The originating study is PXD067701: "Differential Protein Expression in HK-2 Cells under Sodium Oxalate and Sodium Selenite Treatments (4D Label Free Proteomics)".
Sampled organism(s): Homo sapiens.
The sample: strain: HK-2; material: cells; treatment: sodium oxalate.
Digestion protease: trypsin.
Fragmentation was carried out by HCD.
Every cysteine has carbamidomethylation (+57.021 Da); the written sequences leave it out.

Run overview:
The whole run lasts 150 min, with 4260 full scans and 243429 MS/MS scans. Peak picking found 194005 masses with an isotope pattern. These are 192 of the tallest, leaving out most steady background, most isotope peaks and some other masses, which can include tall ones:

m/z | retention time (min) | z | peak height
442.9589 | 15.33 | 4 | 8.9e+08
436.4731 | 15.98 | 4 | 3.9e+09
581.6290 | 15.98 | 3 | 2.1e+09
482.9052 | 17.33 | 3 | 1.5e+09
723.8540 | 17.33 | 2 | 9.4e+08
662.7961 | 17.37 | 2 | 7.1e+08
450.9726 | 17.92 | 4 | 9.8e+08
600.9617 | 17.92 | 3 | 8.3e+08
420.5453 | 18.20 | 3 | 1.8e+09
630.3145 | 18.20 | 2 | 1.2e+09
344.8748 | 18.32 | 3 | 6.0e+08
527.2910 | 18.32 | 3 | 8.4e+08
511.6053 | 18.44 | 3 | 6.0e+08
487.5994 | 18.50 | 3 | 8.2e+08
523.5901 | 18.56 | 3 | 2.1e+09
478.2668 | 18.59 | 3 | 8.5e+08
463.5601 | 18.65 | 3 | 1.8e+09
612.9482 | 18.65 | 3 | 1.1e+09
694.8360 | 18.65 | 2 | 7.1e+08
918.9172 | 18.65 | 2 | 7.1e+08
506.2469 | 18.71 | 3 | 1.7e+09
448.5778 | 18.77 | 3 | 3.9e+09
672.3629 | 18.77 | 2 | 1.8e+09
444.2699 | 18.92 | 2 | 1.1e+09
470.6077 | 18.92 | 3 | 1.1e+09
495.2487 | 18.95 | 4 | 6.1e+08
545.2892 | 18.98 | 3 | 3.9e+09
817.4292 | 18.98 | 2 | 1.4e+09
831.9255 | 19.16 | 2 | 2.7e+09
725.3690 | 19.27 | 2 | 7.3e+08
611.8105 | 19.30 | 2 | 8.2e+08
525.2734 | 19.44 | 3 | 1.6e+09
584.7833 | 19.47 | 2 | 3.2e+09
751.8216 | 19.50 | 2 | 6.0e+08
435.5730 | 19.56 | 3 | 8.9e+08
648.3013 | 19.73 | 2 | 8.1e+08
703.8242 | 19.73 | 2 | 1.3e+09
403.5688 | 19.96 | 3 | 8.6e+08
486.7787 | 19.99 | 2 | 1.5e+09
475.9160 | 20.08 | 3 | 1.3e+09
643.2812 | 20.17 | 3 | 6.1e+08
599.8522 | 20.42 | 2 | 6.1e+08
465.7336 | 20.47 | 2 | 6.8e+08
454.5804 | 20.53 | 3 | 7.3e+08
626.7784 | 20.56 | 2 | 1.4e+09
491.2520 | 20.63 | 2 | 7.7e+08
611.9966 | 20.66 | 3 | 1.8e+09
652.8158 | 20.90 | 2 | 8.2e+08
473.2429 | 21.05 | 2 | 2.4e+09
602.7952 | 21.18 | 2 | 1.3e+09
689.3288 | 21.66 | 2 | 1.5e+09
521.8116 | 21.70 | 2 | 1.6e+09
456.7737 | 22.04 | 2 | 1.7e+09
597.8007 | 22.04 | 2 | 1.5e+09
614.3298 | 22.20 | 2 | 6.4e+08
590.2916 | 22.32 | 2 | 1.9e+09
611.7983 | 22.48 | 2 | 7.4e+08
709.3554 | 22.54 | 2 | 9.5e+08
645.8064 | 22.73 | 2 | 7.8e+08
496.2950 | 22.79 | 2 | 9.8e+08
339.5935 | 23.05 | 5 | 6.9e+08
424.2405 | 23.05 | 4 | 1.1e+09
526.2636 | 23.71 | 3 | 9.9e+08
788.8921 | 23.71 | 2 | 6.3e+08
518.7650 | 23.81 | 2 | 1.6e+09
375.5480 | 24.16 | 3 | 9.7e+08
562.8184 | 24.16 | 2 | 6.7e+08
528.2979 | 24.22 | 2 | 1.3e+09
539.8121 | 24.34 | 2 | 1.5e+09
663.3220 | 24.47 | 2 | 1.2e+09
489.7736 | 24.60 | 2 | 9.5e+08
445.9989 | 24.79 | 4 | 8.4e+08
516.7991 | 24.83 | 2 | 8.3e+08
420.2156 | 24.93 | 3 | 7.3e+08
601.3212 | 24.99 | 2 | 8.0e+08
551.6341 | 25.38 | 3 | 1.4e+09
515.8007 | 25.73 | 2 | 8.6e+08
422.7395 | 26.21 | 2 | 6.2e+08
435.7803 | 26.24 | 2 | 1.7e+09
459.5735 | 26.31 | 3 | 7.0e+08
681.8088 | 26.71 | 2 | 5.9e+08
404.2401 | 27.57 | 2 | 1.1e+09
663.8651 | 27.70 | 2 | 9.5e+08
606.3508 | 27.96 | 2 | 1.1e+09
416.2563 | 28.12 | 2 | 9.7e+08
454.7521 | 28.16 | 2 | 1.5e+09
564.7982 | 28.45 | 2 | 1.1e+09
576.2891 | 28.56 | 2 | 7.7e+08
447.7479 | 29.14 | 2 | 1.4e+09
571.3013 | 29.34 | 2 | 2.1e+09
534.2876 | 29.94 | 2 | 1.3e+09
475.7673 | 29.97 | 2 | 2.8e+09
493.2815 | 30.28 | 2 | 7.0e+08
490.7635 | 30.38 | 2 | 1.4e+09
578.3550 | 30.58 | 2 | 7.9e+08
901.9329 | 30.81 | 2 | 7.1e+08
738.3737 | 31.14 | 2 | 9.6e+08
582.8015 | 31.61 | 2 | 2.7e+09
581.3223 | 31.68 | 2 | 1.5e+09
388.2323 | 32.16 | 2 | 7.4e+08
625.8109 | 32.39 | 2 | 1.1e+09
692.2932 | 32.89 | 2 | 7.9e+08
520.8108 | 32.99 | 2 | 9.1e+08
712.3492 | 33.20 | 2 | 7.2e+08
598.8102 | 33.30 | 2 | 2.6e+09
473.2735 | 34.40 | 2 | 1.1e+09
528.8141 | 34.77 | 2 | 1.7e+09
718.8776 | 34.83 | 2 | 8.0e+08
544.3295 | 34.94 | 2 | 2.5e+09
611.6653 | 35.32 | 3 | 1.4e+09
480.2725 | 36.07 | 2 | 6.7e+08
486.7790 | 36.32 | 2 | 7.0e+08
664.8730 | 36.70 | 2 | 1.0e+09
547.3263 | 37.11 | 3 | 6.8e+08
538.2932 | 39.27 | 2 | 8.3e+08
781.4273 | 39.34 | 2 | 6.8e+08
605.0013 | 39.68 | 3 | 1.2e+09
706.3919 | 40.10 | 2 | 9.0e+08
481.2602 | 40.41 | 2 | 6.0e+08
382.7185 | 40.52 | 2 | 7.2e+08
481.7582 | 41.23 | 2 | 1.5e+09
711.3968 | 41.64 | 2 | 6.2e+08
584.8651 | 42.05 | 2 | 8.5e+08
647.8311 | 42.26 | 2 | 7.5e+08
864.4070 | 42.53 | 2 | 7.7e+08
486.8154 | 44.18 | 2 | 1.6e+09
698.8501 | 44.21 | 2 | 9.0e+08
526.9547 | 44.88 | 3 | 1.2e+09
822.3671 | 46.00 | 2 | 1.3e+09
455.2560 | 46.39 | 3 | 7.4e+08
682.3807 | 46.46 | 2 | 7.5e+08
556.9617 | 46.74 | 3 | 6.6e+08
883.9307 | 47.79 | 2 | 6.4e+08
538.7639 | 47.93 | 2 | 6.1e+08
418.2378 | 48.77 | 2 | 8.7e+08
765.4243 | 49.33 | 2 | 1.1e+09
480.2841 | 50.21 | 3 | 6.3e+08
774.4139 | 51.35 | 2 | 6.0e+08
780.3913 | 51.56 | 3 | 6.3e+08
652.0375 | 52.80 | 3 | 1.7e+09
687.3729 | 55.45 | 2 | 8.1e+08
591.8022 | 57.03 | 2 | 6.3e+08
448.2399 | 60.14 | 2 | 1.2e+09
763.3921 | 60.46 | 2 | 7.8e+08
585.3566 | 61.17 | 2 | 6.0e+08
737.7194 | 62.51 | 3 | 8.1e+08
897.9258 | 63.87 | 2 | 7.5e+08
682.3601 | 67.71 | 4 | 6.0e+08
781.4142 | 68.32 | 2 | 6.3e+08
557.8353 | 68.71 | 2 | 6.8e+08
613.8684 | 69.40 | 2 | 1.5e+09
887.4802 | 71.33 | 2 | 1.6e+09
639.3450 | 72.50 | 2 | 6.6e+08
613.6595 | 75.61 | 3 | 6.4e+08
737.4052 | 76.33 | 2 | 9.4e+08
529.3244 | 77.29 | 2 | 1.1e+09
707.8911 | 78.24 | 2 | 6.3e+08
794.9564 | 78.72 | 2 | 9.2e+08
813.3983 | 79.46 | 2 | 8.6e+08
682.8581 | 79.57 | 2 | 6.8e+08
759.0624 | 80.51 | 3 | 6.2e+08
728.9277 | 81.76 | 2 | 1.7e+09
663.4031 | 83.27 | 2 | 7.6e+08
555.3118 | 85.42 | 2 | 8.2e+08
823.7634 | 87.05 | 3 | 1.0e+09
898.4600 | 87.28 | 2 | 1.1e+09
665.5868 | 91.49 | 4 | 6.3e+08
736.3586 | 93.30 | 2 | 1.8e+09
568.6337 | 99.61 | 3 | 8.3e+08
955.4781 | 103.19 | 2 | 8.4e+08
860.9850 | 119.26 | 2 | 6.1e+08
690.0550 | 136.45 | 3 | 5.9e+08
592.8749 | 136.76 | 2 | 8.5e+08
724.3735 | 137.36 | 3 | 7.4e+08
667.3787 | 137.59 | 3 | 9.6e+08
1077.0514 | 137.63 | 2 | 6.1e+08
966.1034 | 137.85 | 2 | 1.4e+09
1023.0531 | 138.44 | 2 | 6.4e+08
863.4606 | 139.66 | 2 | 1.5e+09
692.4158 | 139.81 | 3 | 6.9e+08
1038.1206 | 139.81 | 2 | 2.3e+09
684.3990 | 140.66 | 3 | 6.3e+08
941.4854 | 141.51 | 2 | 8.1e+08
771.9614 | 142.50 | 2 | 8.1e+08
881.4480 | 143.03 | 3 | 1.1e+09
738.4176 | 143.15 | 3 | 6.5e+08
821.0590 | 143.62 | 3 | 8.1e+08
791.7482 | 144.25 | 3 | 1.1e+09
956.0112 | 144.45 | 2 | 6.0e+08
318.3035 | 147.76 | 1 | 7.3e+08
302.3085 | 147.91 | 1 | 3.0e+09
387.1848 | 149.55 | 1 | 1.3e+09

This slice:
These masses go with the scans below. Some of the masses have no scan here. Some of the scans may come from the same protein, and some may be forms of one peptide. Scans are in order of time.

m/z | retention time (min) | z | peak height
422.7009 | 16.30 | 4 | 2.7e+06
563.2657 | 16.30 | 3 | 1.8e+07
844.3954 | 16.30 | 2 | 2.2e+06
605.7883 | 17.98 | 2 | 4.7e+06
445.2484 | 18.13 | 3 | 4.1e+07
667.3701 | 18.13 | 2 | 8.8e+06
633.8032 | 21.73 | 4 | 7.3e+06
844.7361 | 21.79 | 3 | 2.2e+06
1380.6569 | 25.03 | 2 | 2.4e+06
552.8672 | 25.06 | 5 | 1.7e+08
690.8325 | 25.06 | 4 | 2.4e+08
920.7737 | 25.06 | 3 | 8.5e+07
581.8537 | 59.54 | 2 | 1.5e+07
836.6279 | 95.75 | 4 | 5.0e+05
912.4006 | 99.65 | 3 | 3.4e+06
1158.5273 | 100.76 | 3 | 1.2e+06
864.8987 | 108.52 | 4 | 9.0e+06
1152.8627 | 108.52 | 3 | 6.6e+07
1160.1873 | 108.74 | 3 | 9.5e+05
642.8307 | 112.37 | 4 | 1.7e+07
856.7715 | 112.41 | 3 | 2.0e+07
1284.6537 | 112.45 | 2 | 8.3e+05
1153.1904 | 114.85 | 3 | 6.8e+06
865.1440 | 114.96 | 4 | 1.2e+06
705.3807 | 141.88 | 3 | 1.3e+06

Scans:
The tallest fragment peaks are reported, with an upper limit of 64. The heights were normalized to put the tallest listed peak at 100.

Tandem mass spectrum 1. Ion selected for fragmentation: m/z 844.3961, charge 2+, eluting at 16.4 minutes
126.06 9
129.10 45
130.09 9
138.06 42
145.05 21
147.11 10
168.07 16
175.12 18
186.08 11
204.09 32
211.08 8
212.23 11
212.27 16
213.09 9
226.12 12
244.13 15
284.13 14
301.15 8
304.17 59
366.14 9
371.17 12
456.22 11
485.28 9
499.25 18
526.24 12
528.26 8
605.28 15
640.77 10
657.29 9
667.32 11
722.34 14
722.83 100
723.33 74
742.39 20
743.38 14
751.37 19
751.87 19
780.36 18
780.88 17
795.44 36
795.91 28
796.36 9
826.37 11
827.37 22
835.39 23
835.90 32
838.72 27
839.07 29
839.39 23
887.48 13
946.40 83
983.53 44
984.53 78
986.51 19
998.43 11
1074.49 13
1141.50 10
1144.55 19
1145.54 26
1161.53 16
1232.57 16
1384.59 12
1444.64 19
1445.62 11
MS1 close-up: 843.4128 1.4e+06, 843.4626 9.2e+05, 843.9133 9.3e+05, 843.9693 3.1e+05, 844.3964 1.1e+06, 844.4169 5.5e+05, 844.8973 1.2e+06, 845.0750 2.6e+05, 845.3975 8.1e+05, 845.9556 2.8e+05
Best candidate: KDPDASKPEDWDER (prob. 99%)
From: Calreticulin (CALR, P27797)
Assignments: y1 175.12, y2 304.17, y4 605.28, y7 946.40, y8 1074.49, y9 1161.53, y10 1232.57, y12 1444.64, y12++ 722.83, b2 244.13, b4 456.22, b7 742.39, b2-H2O 226.12, parent-H2O++ 835.39, parent-H2O++ M+1 835.90

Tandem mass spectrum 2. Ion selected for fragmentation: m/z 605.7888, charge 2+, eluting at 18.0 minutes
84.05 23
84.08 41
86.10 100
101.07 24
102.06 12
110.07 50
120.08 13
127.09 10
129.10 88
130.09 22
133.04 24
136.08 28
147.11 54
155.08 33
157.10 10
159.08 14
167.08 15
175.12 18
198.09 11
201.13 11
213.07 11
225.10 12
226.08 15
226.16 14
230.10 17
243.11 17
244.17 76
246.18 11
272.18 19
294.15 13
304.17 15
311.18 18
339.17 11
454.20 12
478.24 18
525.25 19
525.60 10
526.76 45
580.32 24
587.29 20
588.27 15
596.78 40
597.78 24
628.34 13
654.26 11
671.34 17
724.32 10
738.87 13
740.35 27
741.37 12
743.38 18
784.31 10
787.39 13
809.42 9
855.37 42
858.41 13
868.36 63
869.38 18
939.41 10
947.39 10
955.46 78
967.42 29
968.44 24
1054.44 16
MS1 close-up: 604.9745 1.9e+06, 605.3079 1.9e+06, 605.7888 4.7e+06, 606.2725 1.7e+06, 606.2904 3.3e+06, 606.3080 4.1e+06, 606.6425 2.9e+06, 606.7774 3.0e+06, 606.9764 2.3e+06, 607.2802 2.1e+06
Best candidate: QNIDCGGGYVK (prob. 99%)
From: Calreticulin (CALR, P27797)
Assignments: y1 147.11, y2 246.18, y6 580.32, y7 740.35, y8 855.37, y9 968.44, b2 243.11, y1-H2O 129.10, y1-NH3 130.09, b2-H2O 225.10, b3-NH3 339.17, b4-NH3 454.20, b8-H2O 784.31, b9-H2O 947.39, a1 101.07, parent-H2O++ 596.78, immonium Q-NH3 84.05, immonium K-NH3 84.08, immonium L/I 86.10, immonium C(cam) 133.04, immonium Y 136.08

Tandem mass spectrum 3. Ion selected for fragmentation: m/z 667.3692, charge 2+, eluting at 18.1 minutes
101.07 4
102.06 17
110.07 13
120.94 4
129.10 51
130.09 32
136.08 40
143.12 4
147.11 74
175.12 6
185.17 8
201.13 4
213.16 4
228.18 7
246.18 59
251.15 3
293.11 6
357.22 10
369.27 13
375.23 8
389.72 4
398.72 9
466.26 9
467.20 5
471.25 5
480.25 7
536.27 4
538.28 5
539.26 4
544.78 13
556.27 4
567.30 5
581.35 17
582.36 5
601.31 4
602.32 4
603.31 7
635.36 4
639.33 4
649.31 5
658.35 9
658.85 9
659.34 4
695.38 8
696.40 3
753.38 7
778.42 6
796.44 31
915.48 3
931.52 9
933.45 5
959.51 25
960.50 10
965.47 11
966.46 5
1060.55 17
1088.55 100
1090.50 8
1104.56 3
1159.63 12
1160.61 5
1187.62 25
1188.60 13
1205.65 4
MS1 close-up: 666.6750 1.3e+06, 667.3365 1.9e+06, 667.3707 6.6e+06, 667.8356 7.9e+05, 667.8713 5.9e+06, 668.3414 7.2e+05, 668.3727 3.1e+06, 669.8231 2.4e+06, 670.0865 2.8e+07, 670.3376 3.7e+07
Best candidate: IVRPDNTYEVK (prob. 99%)
From: Calreticulin (CALR, P27797)
Assignments: y1 147.11, y2 246.18, y3 375.23, y5 639.33, y6 753.38, y8 965.47, b2 213.16, b3 369.27, b5 581.35, b6 695.38, b7 796.44, b7++ 398.72, b8 959.51, b8++ 480.25, b9 1088.55, b9++ 544.78, b10 1187.62, y1-H2O 129.10, y1-NH3 130.09, y3-H2O 357.22, b7-H2O 778.42, b7-H2O++ 389.72, b8-H2O++ 471.25, b9-NH3++ 536.27, a2 185.17, a9 1060.55, a10 1159.63, parent-NH3++ 658.85, internal-YE 293.11, immonium E 102.06, immonium Y 136.08

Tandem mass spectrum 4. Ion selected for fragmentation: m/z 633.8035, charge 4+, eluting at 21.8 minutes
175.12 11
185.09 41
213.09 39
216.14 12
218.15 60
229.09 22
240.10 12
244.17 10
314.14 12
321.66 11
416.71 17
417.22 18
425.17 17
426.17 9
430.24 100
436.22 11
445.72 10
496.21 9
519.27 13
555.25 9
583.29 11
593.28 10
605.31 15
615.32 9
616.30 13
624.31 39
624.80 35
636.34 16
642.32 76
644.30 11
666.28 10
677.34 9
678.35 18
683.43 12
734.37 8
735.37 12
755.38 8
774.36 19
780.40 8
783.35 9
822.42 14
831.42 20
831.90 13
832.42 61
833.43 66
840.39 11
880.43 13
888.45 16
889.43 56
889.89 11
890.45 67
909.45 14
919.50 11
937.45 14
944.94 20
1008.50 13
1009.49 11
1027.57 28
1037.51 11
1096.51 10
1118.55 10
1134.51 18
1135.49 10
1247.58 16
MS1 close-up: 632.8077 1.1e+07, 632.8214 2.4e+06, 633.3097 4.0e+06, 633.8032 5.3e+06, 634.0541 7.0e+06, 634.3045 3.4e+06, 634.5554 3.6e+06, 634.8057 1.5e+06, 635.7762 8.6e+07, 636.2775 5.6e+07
Best candidate: DPTDSKPEDWDKPEHIPDPDAK (prob. 90%)
From: Calreticulin (CALR, P27797)
Assignments: y2 218.15, y4 430.24, y6 642.32, y6++ 321.66, y7 755.38, y10 1118.55, y13++ 774.36, y14++ 831.90, y16++ 944.94, b2 213.09, b3 314.14, b6 644.30, b15+++ 593.28, y6-H2O 624.31, y11-NH3++ 615.32, a2 185.09, a6 616.30, internal-PDPD 425.17

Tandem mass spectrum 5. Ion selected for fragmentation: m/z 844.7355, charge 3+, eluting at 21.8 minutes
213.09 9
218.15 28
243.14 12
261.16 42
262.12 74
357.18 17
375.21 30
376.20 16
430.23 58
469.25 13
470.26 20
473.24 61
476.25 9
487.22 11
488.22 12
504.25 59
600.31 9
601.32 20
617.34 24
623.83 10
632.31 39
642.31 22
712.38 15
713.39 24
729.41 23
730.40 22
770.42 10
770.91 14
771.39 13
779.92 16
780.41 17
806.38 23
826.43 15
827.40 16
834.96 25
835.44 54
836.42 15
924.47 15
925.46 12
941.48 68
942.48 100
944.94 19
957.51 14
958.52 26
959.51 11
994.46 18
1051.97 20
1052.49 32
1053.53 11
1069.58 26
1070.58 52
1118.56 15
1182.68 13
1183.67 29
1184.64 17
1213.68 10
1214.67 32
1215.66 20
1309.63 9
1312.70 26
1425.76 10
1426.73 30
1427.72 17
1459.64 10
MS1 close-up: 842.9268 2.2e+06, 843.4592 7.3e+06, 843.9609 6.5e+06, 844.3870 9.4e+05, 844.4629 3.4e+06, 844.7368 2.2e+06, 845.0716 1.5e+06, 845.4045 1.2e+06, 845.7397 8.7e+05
The same neutral mass as scan 4, at another charge and at about the same time. Shared peaks include scan 4's b2, y2, y4, y6, y10 and y16++.
Best candidate: DPTDSKPEDWDKPEHIPDPDAK (prob. 90%)
From: Calreticulin (CALR, P27797)
Assignments: y2 218.15, y4 430.23, y6 642.31, y10 1118.56, y11++ 623.83, y16++ 944.94, y18++ 1052.49, y21+++ 806.38, b2 213.09, b17++ 994.46, b18++ 1051.97

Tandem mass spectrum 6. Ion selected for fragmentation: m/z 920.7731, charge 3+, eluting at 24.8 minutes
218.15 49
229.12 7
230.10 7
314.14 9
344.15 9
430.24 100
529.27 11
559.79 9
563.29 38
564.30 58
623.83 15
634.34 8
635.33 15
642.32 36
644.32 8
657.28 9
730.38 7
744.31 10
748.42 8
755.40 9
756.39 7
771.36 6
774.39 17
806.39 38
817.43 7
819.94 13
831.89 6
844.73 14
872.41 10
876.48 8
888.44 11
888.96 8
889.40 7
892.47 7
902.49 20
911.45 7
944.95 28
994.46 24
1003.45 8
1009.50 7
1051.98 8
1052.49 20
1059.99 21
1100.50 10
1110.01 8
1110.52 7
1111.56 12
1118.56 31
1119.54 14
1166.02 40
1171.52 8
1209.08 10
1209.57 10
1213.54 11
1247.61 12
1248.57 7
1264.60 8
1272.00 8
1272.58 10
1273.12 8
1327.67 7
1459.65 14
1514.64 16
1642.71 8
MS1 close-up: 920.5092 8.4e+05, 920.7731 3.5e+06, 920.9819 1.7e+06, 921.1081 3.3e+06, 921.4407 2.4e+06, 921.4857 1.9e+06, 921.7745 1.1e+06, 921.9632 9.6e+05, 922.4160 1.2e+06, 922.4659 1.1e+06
Against scan 4, the neutral mass is about 228.11 Da heavier. Recurring here: scan 4's y2, y4, y6, y7, y10, y14++ and y16++. Shifted by that mass: scan 4's b6 to 872.41 (b8 here).
Best candidate: IDDPTDSKPEDWDKPEHIPDPDAK (prob. 99%)
From: Calreticulin (CALR, P27797)
Assignments: y2 218.15, y4 430.24, y6 642.32, y7 755.40, y8 892.47, y10 1118.56, y10++ 559.79, y11++ 623.83, y13++ 774.39, y14++ 831.89, y16++ 944.95, y18++ 1052.49, y19++ 1110.01, y21++ 1209.08, y21+++ 806.39, y22+++ 844.73, b2 229.12, b3 344.15, b6 657.28, b7 744.31, b8 872.41, b11 1213.54, b13 1514.64, b14 1642.71, b17++ 1003.45, b18++ 1059.99, b20++ 1166.02, b17-H2O++ 994.46, internal-DPT 314.14, internal-PTDSK 529.27

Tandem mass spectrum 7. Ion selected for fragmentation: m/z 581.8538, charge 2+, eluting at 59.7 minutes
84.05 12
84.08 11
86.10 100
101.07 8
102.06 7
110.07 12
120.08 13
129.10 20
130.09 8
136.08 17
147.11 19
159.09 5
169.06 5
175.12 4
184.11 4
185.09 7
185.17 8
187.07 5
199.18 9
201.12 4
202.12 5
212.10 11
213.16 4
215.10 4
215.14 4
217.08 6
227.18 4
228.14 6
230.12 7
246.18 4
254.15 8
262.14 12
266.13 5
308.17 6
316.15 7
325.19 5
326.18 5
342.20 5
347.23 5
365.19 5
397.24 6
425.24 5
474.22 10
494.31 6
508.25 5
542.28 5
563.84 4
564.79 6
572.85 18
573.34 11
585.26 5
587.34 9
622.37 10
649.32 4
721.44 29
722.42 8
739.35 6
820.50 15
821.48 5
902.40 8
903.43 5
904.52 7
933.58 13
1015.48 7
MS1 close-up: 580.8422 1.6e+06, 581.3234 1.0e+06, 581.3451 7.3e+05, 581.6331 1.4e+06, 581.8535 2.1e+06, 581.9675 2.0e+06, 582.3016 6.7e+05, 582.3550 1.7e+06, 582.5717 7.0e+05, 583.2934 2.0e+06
Best candidate: QTLVVQFTVK (prob. 99%)
From: Calreticulin (CALR, P27797)
Assignments: y1 147.11, y2 246.18, y3 347.23, y4 494.31, y5 622.37, y6 721.44, y7 820.50, y8 933.58, b2 230.12, y1-H2O 129.10, y1-NH3 130.09, b2-H2O 212.10, b3-H2O 325.19, b3-NH3 326.18, b4-NH3 425.24, a1 101.07, a2 202.12, parent-H2O++ 572.85, parent-NH3++ 573.34, internal-LV-CO 185.17, internal-TV 201.12, internal-LV 213.16, internal-TL 215.14, internal-VQ 228.14, immonium Q-NH3 84.05, immonium K-NH3 84.08, immonium L/I 86.10, immonium F 120.08

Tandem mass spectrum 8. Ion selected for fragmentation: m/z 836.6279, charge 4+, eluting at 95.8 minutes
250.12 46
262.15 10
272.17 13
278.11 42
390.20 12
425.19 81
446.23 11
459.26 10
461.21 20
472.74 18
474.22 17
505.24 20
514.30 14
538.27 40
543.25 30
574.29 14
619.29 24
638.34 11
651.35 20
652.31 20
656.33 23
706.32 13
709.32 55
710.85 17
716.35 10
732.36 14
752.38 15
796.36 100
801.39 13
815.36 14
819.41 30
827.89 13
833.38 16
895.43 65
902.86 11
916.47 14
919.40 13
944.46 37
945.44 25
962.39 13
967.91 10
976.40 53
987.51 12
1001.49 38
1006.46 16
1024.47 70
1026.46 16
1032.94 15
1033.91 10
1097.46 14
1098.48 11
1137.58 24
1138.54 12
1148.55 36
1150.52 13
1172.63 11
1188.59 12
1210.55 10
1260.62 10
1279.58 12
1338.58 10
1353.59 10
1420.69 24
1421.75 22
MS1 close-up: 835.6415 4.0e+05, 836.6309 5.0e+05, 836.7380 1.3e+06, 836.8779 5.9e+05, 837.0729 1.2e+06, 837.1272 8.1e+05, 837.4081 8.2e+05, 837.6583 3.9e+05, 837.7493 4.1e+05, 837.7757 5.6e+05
Best candidate: FPNSLDQTDMHGDSEYNIMFGPDICGPGTK (prob. 90%)
From: Calreticulin (CALR, P27797)
Assignments: y5 459.26, y6 619.29, y7 732.36, y9 944.46, y9++ 472.74, y10 1001.49, y11 1148.55, y12 1279.58, b17++ 976.40, b18++ 1032.94, b19++ 1098.48

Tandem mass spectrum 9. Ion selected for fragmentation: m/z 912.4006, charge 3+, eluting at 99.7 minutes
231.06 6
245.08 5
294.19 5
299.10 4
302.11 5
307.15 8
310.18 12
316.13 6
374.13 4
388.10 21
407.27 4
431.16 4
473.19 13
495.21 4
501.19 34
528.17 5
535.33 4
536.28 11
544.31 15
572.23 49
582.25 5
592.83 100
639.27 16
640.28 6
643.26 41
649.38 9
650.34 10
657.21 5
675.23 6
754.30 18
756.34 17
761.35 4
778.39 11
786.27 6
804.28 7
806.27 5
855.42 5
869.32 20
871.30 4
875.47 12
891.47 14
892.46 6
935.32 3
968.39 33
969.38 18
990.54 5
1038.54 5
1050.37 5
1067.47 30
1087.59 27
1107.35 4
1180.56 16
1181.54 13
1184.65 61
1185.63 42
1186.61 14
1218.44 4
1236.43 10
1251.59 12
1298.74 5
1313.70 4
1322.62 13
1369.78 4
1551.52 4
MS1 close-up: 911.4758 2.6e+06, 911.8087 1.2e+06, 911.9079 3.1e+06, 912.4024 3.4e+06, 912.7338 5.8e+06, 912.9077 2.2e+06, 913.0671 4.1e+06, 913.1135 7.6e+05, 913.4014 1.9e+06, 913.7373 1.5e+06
Best candidate: EDWDEEMDGEWEPPVIQNPEYK (prob. 99%)
From: Calreticulin (CALR, P27797)
Assignments: y2 310.18, y4 536.28, y6 778.39, y7 891.47, y8 990.54, y9 1087.59, y9++ 544.31, y10 1184.65, y10++ 592.83, y11 1313.70, b2 245.08, b3 431.16, b5 675.23, b6 804.28, b7 935.32, b10 1236.43, b12 1551.52, y6-NH3 761.35, b4-H2O 528.17, b6-H2O 786.27, internal-PPV 294.19, internal-DEE 374.13, internal-PPVI 407.27, internal-PPVIQ 535.33, internal-PPVIQN 649.38

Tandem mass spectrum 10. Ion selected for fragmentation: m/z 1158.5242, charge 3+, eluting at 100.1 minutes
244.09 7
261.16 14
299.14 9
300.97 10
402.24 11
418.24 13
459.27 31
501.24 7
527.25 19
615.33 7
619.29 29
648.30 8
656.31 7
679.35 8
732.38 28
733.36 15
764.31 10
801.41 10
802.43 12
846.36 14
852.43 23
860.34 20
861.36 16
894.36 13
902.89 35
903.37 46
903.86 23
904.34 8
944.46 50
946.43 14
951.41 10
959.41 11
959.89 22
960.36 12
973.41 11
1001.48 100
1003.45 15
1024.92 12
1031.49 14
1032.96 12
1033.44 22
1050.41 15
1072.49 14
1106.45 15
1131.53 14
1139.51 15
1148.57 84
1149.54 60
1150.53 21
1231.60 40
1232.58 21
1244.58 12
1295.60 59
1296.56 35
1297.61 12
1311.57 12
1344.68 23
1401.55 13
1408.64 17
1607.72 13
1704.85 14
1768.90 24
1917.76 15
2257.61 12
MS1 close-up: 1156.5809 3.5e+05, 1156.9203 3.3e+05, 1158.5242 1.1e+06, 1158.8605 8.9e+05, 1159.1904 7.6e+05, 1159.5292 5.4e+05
Best candidate: LFPN(deam)SLDQTDMHGDSEYNIM(ox)FGPDICGPGTK (prob. 35%); alternatively LFPNSLDQTDMHGDSEYN(deam)IM(ox)FGPDICGPGTK (prob. 25%); alternatively LFPNSLDQTDMHGDSEYNIM(ox)FGPDICGPGTK picked at isotope +1 (prob. 20%); alternatively none of these (prob. 20%)
From: Calreticulin (CALR, P27797), if the peptide is right
Assignments, assuming the first: y4 402.24, y5 459.27, y6 619.29, y7 732.38, y9 944.46, y10 1001.48, y12 1295.60, y12++ 648.30, b2 261.16, b18++ 1033.44, y11-NH3 1131.53, y13-CH4SO 1344.68, b18-NH3++ 1024.92

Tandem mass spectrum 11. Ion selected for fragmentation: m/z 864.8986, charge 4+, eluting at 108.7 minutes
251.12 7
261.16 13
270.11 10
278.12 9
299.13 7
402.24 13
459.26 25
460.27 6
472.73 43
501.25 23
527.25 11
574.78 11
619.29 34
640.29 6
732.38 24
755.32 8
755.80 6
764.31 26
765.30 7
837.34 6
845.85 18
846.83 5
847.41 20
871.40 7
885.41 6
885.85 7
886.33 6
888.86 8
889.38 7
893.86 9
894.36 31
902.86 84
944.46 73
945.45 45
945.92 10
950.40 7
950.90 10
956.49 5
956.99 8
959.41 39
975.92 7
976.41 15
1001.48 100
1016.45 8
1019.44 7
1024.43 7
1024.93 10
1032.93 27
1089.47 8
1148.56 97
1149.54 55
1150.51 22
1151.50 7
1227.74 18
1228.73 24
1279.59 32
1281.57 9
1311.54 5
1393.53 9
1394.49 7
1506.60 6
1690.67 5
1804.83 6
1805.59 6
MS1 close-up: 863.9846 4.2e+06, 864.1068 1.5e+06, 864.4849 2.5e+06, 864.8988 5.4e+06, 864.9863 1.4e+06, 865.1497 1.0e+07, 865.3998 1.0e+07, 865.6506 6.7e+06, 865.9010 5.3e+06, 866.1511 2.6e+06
Relative to scan 8, this peptide measures about 113.08 Da heavier. Recurring here: that scan's y5, y6, y7, y9, y9++, y10, y11 and y12. Moved by the same mass, divided by the ion's charge: scan 8's b17++ to 1032.93 (b18++ here).
Best candidate: LFPNSLDQTDMHGDSEYNIMFGPDICGPGTK (prob. 90%)
From: Calreticulin (CALR, P27797)
Assignments: y4 402.24, y5 459.26, y6 619.29, y7 732.38, y8 847.41, y9 944.46, y9++ 472.73, y10 1001.48, y10++ 501.25, y11 1148.56, y11++ 574.78, y12 1279.59, b2 261.16, b17++ 975.92, b18++ 1032.93, b18-NH3++ 1024.43, internal-GPD 270.11, internal-YN 278.12, internal-PNSLD 527.25, b18-NH3++ M+1 1024.93

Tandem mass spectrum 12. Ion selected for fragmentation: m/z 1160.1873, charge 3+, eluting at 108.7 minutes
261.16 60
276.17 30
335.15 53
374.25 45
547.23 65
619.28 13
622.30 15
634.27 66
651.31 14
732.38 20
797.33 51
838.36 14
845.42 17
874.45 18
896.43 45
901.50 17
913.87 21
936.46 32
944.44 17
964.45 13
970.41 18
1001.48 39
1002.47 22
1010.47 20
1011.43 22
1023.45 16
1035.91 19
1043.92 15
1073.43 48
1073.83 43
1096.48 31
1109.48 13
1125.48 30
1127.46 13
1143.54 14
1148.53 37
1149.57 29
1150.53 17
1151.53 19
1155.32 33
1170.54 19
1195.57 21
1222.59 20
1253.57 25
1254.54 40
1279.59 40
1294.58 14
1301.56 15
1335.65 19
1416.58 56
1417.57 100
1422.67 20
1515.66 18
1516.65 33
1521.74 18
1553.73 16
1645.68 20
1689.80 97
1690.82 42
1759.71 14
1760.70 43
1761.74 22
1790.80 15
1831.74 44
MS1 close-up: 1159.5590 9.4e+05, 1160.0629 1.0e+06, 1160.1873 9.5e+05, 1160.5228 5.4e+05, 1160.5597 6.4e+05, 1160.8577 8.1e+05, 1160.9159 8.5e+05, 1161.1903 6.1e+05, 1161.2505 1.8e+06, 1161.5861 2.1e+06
Best candidate: LFPNSLDQTDMHGDSEYNIMFGPDICGPGTK with a sodium ion in place of a proton (+21.982 Da); the site is not settled (prob. 40%); alternatively none of these (prob. 60%)
From: Calreticulin (CALR, P27797), if the peptide is right
Assignments: y6 619.28, y7 732.38, y9 944.44, y10 1001.48, y11 1148.53, y12 1279.59, b2 261.16, b14++ 797.33, b18++ 1043.92

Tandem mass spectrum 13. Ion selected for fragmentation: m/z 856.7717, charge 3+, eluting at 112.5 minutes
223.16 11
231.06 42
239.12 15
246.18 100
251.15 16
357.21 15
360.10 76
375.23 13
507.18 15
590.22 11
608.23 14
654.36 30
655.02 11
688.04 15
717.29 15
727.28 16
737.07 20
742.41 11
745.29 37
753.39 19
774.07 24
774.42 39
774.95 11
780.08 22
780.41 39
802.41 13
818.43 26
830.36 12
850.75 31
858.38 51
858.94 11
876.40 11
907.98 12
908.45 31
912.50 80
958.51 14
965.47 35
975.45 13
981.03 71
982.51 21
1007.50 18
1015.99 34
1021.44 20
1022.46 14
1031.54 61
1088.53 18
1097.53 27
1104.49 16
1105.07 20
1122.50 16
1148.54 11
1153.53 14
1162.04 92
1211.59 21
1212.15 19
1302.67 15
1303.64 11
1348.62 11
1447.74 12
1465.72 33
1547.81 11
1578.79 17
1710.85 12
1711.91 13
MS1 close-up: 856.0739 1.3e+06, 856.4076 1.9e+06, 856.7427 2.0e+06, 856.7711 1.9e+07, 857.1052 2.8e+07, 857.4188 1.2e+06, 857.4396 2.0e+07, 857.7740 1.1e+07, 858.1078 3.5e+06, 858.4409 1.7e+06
Compared with scan 3, this peptide measures about 1234.57 Da heavier. Shared peaks include scan 3's y2, y3, y6 and y8. Moved by the same mass, divided by the ion's charge: that scan's b2 to 1447.74 (b12 here), b7++ to 1015.99 (b17++ here), b8++ to 1097.53 (b18++ here).
Best candidate: DDEFTHLYTLIVRPDNTYEVK (prob. 99%)
From: Calreticulin (CALR, P27797)
Assignments: y2 246.18, y3 375.23, y6 753.39, y8 965.47, y13++ 774.42, y15++ 912.50, y16++ 981.03, y17++ 1031.54, y18++ 1105.07, y18+++ 737.07, y19+++ 780.08, b2 231.06, b3 360.10, b4 507.18, b5 608.23, b6 745.29, b7 858.38, b8 1021.44, b11 1348.62, b12 1447.74, b13++ 802.41, b15++ 908.45, b17++ 1015.99, b18++ 1097.53, b19++ 1162.04, b20++ 1211.59, y3-H2O 357.21, b6-H2O 727.28, b17-NH3++ 1007.50, b18-H2O++ 1088.53, b19-NH3++ 1153.53, parent-H2O+++ 850.75, internal-HL-CO 223.16, internal-TH 239.12, internal-HL 251.15, y19+++ M+1 780.41

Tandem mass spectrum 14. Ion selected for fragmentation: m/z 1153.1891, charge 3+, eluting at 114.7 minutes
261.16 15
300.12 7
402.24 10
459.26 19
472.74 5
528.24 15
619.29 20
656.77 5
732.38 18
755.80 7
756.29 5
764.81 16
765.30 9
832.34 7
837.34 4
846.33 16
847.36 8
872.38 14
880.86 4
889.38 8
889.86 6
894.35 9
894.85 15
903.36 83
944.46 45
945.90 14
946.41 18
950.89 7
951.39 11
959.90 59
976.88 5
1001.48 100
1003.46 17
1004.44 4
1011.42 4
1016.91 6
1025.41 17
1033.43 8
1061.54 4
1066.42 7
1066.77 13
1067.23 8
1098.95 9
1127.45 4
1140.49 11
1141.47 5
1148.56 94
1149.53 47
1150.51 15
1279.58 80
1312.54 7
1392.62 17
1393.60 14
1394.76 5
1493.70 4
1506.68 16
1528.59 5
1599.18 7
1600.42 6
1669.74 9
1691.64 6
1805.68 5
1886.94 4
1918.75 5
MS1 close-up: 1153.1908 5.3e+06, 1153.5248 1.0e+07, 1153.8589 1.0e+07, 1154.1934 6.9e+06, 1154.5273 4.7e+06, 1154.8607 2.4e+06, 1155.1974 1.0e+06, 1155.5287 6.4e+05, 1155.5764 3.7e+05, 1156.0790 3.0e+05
Compared with scan 11, the neutral mass is about 0.98 Da heavier. Shared peaks include that scan's y5, y6, y7, y9, y9++, y10, y11 and y12. Shifted by that mass, divided by the ion's charge: that scan's b18++ to 1033.43.
Best candidate: LFPNSLDQTDMHGDSEYN(deam)IMFGPDICGPGTK (prob. 55%); alternatively LFPN(deam)SLDQTDMHGDSEYNIMFGPDICGPGTK (prob. 10%); alternatively LFPNSLDQ(deam)TDMHGDSEYNIMFGPDICGPGTK (prob. 10%); alternatively none of these (prob. 25%)
These differ only in where the modification sits.
From: Calreticulin (CALR, P27797), if the peptide is right
Assignments, assuming the first: y4 402.24, y5 459.26, y6 619.29, y7 732.38, y9 944.46, y9++ 472.74, y10 1001.48, y11 1148.56, y12 1279.58, y25++ 1393.60, y29++ 1599.18, b2 261.16, b18++ 1033.43

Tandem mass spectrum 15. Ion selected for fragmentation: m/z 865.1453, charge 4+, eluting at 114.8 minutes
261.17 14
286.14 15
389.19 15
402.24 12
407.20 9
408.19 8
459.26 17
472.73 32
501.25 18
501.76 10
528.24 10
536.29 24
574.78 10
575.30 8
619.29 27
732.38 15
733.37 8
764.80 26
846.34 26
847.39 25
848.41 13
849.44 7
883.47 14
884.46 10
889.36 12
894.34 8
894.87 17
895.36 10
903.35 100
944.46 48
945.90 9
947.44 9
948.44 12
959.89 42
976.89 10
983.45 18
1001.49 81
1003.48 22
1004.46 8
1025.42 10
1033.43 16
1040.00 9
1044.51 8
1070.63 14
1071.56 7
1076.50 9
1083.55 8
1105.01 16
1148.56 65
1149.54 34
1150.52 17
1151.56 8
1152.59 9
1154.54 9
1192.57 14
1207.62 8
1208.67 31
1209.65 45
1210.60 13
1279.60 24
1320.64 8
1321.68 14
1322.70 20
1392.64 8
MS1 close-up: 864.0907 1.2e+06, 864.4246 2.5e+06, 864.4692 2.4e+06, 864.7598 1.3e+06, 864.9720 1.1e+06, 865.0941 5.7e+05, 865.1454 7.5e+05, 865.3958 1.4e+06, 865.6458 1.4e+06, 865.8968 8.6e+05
Against scan 11, this peptide measures about 0.99 Da heavier. The peaks in common include that scan's y7, y9, y9++, y10, y10++, y11, y11++ and y12. Shifted by that mass, divided by the ion's charge: that scan's b18++ to 1033.43.
Best candidate: LFPN(deam)SLDQTDMHGDSEYNIMFGPDICGPGTK (prob. 55%); alternatively LFPNSLDQTDMHGDSEYN(deam)IMFGPDICGPGTK (prob. 10%); alternatively LFPNSLDQ(deam)TDMHGDSEYNIMFGPDICGPGTK (prob. 10%); alternatively none of these (prob. 25%)
These differ only in where the modification sits.
From: Calreticulin (CALR, P27797), if the peptide is right
Assignments, assuming the first: y4 402.24, y5 459.26, y6 619.29, y7 732.38, y8 847.39, y9 944.46, y9++ 472.73, y10 1001.49, y10++ 501.25, y11 1148.56, y11++ 574.78, y12 1279.60, y13 1392.64, b2 261.17, b16++ 894.87, b18++ 1033.43, y10-H2O 983.45

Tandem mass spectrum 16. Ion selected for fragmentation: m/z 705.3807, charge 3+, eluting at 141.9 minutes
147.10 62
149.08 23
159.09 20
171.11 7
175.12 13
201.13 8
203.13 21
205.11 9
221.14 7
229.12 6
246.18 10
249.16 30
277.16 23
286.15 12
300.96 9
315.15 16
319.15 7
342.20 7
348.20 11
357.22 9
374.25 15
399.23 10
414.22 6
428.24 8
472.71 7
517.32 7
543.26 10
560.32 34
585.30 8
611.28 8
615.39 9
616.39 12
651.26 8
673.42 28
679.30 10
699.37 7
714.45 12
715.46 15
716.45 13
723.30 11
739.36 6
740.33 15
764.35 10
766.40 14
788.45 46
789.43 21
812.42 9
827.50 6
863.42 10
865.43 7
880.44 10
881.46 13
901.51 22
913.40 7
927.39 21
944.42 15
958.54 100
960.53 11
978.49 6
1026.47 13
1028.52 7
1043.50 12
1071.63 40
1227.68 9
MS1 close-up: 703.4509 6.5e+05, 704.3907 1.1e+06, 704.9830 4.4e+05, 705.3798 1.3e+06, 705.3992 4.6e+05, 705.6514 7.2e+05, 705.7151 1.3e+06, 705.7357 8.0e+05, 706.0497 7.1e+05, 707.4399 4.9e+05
Best candidate: IYAYDNFGVLGLDLWQVK (prob. 99%)
From: Calreticulin (CALR, P27797)
Assignments: y2 246.18, y3 374.25, y4 560.32, y5 673.42, y6 788.45, y7 901.51, y8 958.54, y9 1071.63, b2 277.16, b3 348.20, b6 740.33, b8 944.42, b9 1043.50, y3-NH3 357.22, b6-NH3 723.30, b8-NH3 927.39, b9-NH3 1026.47, a2 249.16, parent-H2O+++ 699.37, internal-LG 171.11, internal-LD-CO 201.13, internal-LD 229.12, internal-LDL 342.20, internal-LGLD 399.23, internal-WQV 414.22, internal-LWQ 428.24, internal-DLWQ 543.26, immonium W 159.09

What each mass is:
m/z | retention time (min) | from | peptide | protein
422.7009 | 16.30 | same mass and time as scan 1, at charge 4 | KDPDASKPEDWDER | CALR
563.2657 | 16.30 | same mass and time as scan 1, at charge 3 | KDPDASKPEDWDER | CALR
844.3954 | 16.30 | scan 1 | KDPDASKPEDWDER | CALR
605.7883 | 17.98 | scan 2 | QNIDCGGGYVK | CALR
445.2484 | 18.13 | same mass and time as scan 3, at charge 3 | IVRPDNTYEVK | CALR
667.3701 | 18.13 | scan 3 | IVRPDNTYEVK | CALR
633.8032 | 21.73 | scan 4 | DPTDSKPEDWDKPEHIPDPDAK | CALR
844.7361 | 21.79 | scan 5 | DPTDSKPEDWDKPEHIPDPDAK | CALR
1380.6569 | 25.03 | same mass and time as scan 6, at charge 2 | IDDPTDSKPEDWDKPEHIPDPDAK | CALR
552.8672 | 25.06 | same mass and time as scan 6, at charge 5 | IDDPTDSKPEDWDKPEHIPDPDAK | CALR
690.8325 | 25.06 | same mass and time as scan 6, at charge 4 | IDDPTDSKPEDWDKPEHIPDPDAK | CALR
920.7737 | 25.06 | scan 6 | IDDPTDSKPEDWDKPEHIPDPDAK | CALR
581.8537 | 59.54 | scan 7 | QTLVVQFTVK | CALR
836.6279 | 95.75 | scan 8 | FPNSLDQTDMHGDSEYNIMFGPDICGPGTK | CALR
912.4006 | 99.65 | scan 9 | EDWDEEMDGEWEPPVIQNPEYK | CALR
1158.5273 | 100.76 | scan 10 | LFPN(deam)SLDQTDMHGDSEYNIM(ox)FGPDICGPGTK (only a guess) | CALR, if the peptide is right
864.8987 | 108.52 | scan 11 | LFPNSLDQTDMHGDSEYNIMFGPDICGPGTK | CALR
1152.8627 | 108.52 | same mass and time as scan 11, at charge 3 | LFPNSLDQTDMHGDSEYNIMFGPDICGPGTK | CALR
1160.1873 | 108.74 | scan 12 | LFPNSLDQTDMHGDSEYNIMFGPDICGPGTK with a sodium ion in place of a proton (+21.982 Da) (unlocalised) (only a guess) | CALR, if the peptide is right
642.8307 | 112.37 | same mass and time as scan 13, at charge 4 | DDEFTHLYTLIVRPDNTYEVK | CALR
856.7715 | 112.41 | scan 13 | DDEFTHLYTLIVRPDNTYEVK | CALR
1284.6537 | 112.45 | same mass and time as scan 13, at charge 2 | DDEFTHLYTLIVRPDNTYEVK | CALR
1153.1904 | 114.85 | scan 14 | LFPNSLDQTDMHGDSEYN(deam)IMFGPDICGPGTK (uncertain) | CALR, if the peptide is right
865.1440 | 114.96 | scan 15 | LFPN(deam)SLDQTDMHGDSEYNIMFGPDICGPGTK (uncertain) | CALR, if the peptide is right
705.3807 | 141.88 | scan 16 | IYAYDNFGVLGLDLWQVK | CALR

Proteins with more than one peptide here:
- Scans 1, 2, 3, 4, 5, 6, 7, 8, 9, 11, 13 and 16: 11 peptides of Calreticulin (CALR, P27797). These scans cover residues 89-98, 101-142, 165-185, 209-222, 225-248, 251-272 and 305-322 of its 417 residues. Scans 10, 12, 14 and 15 may belong here too.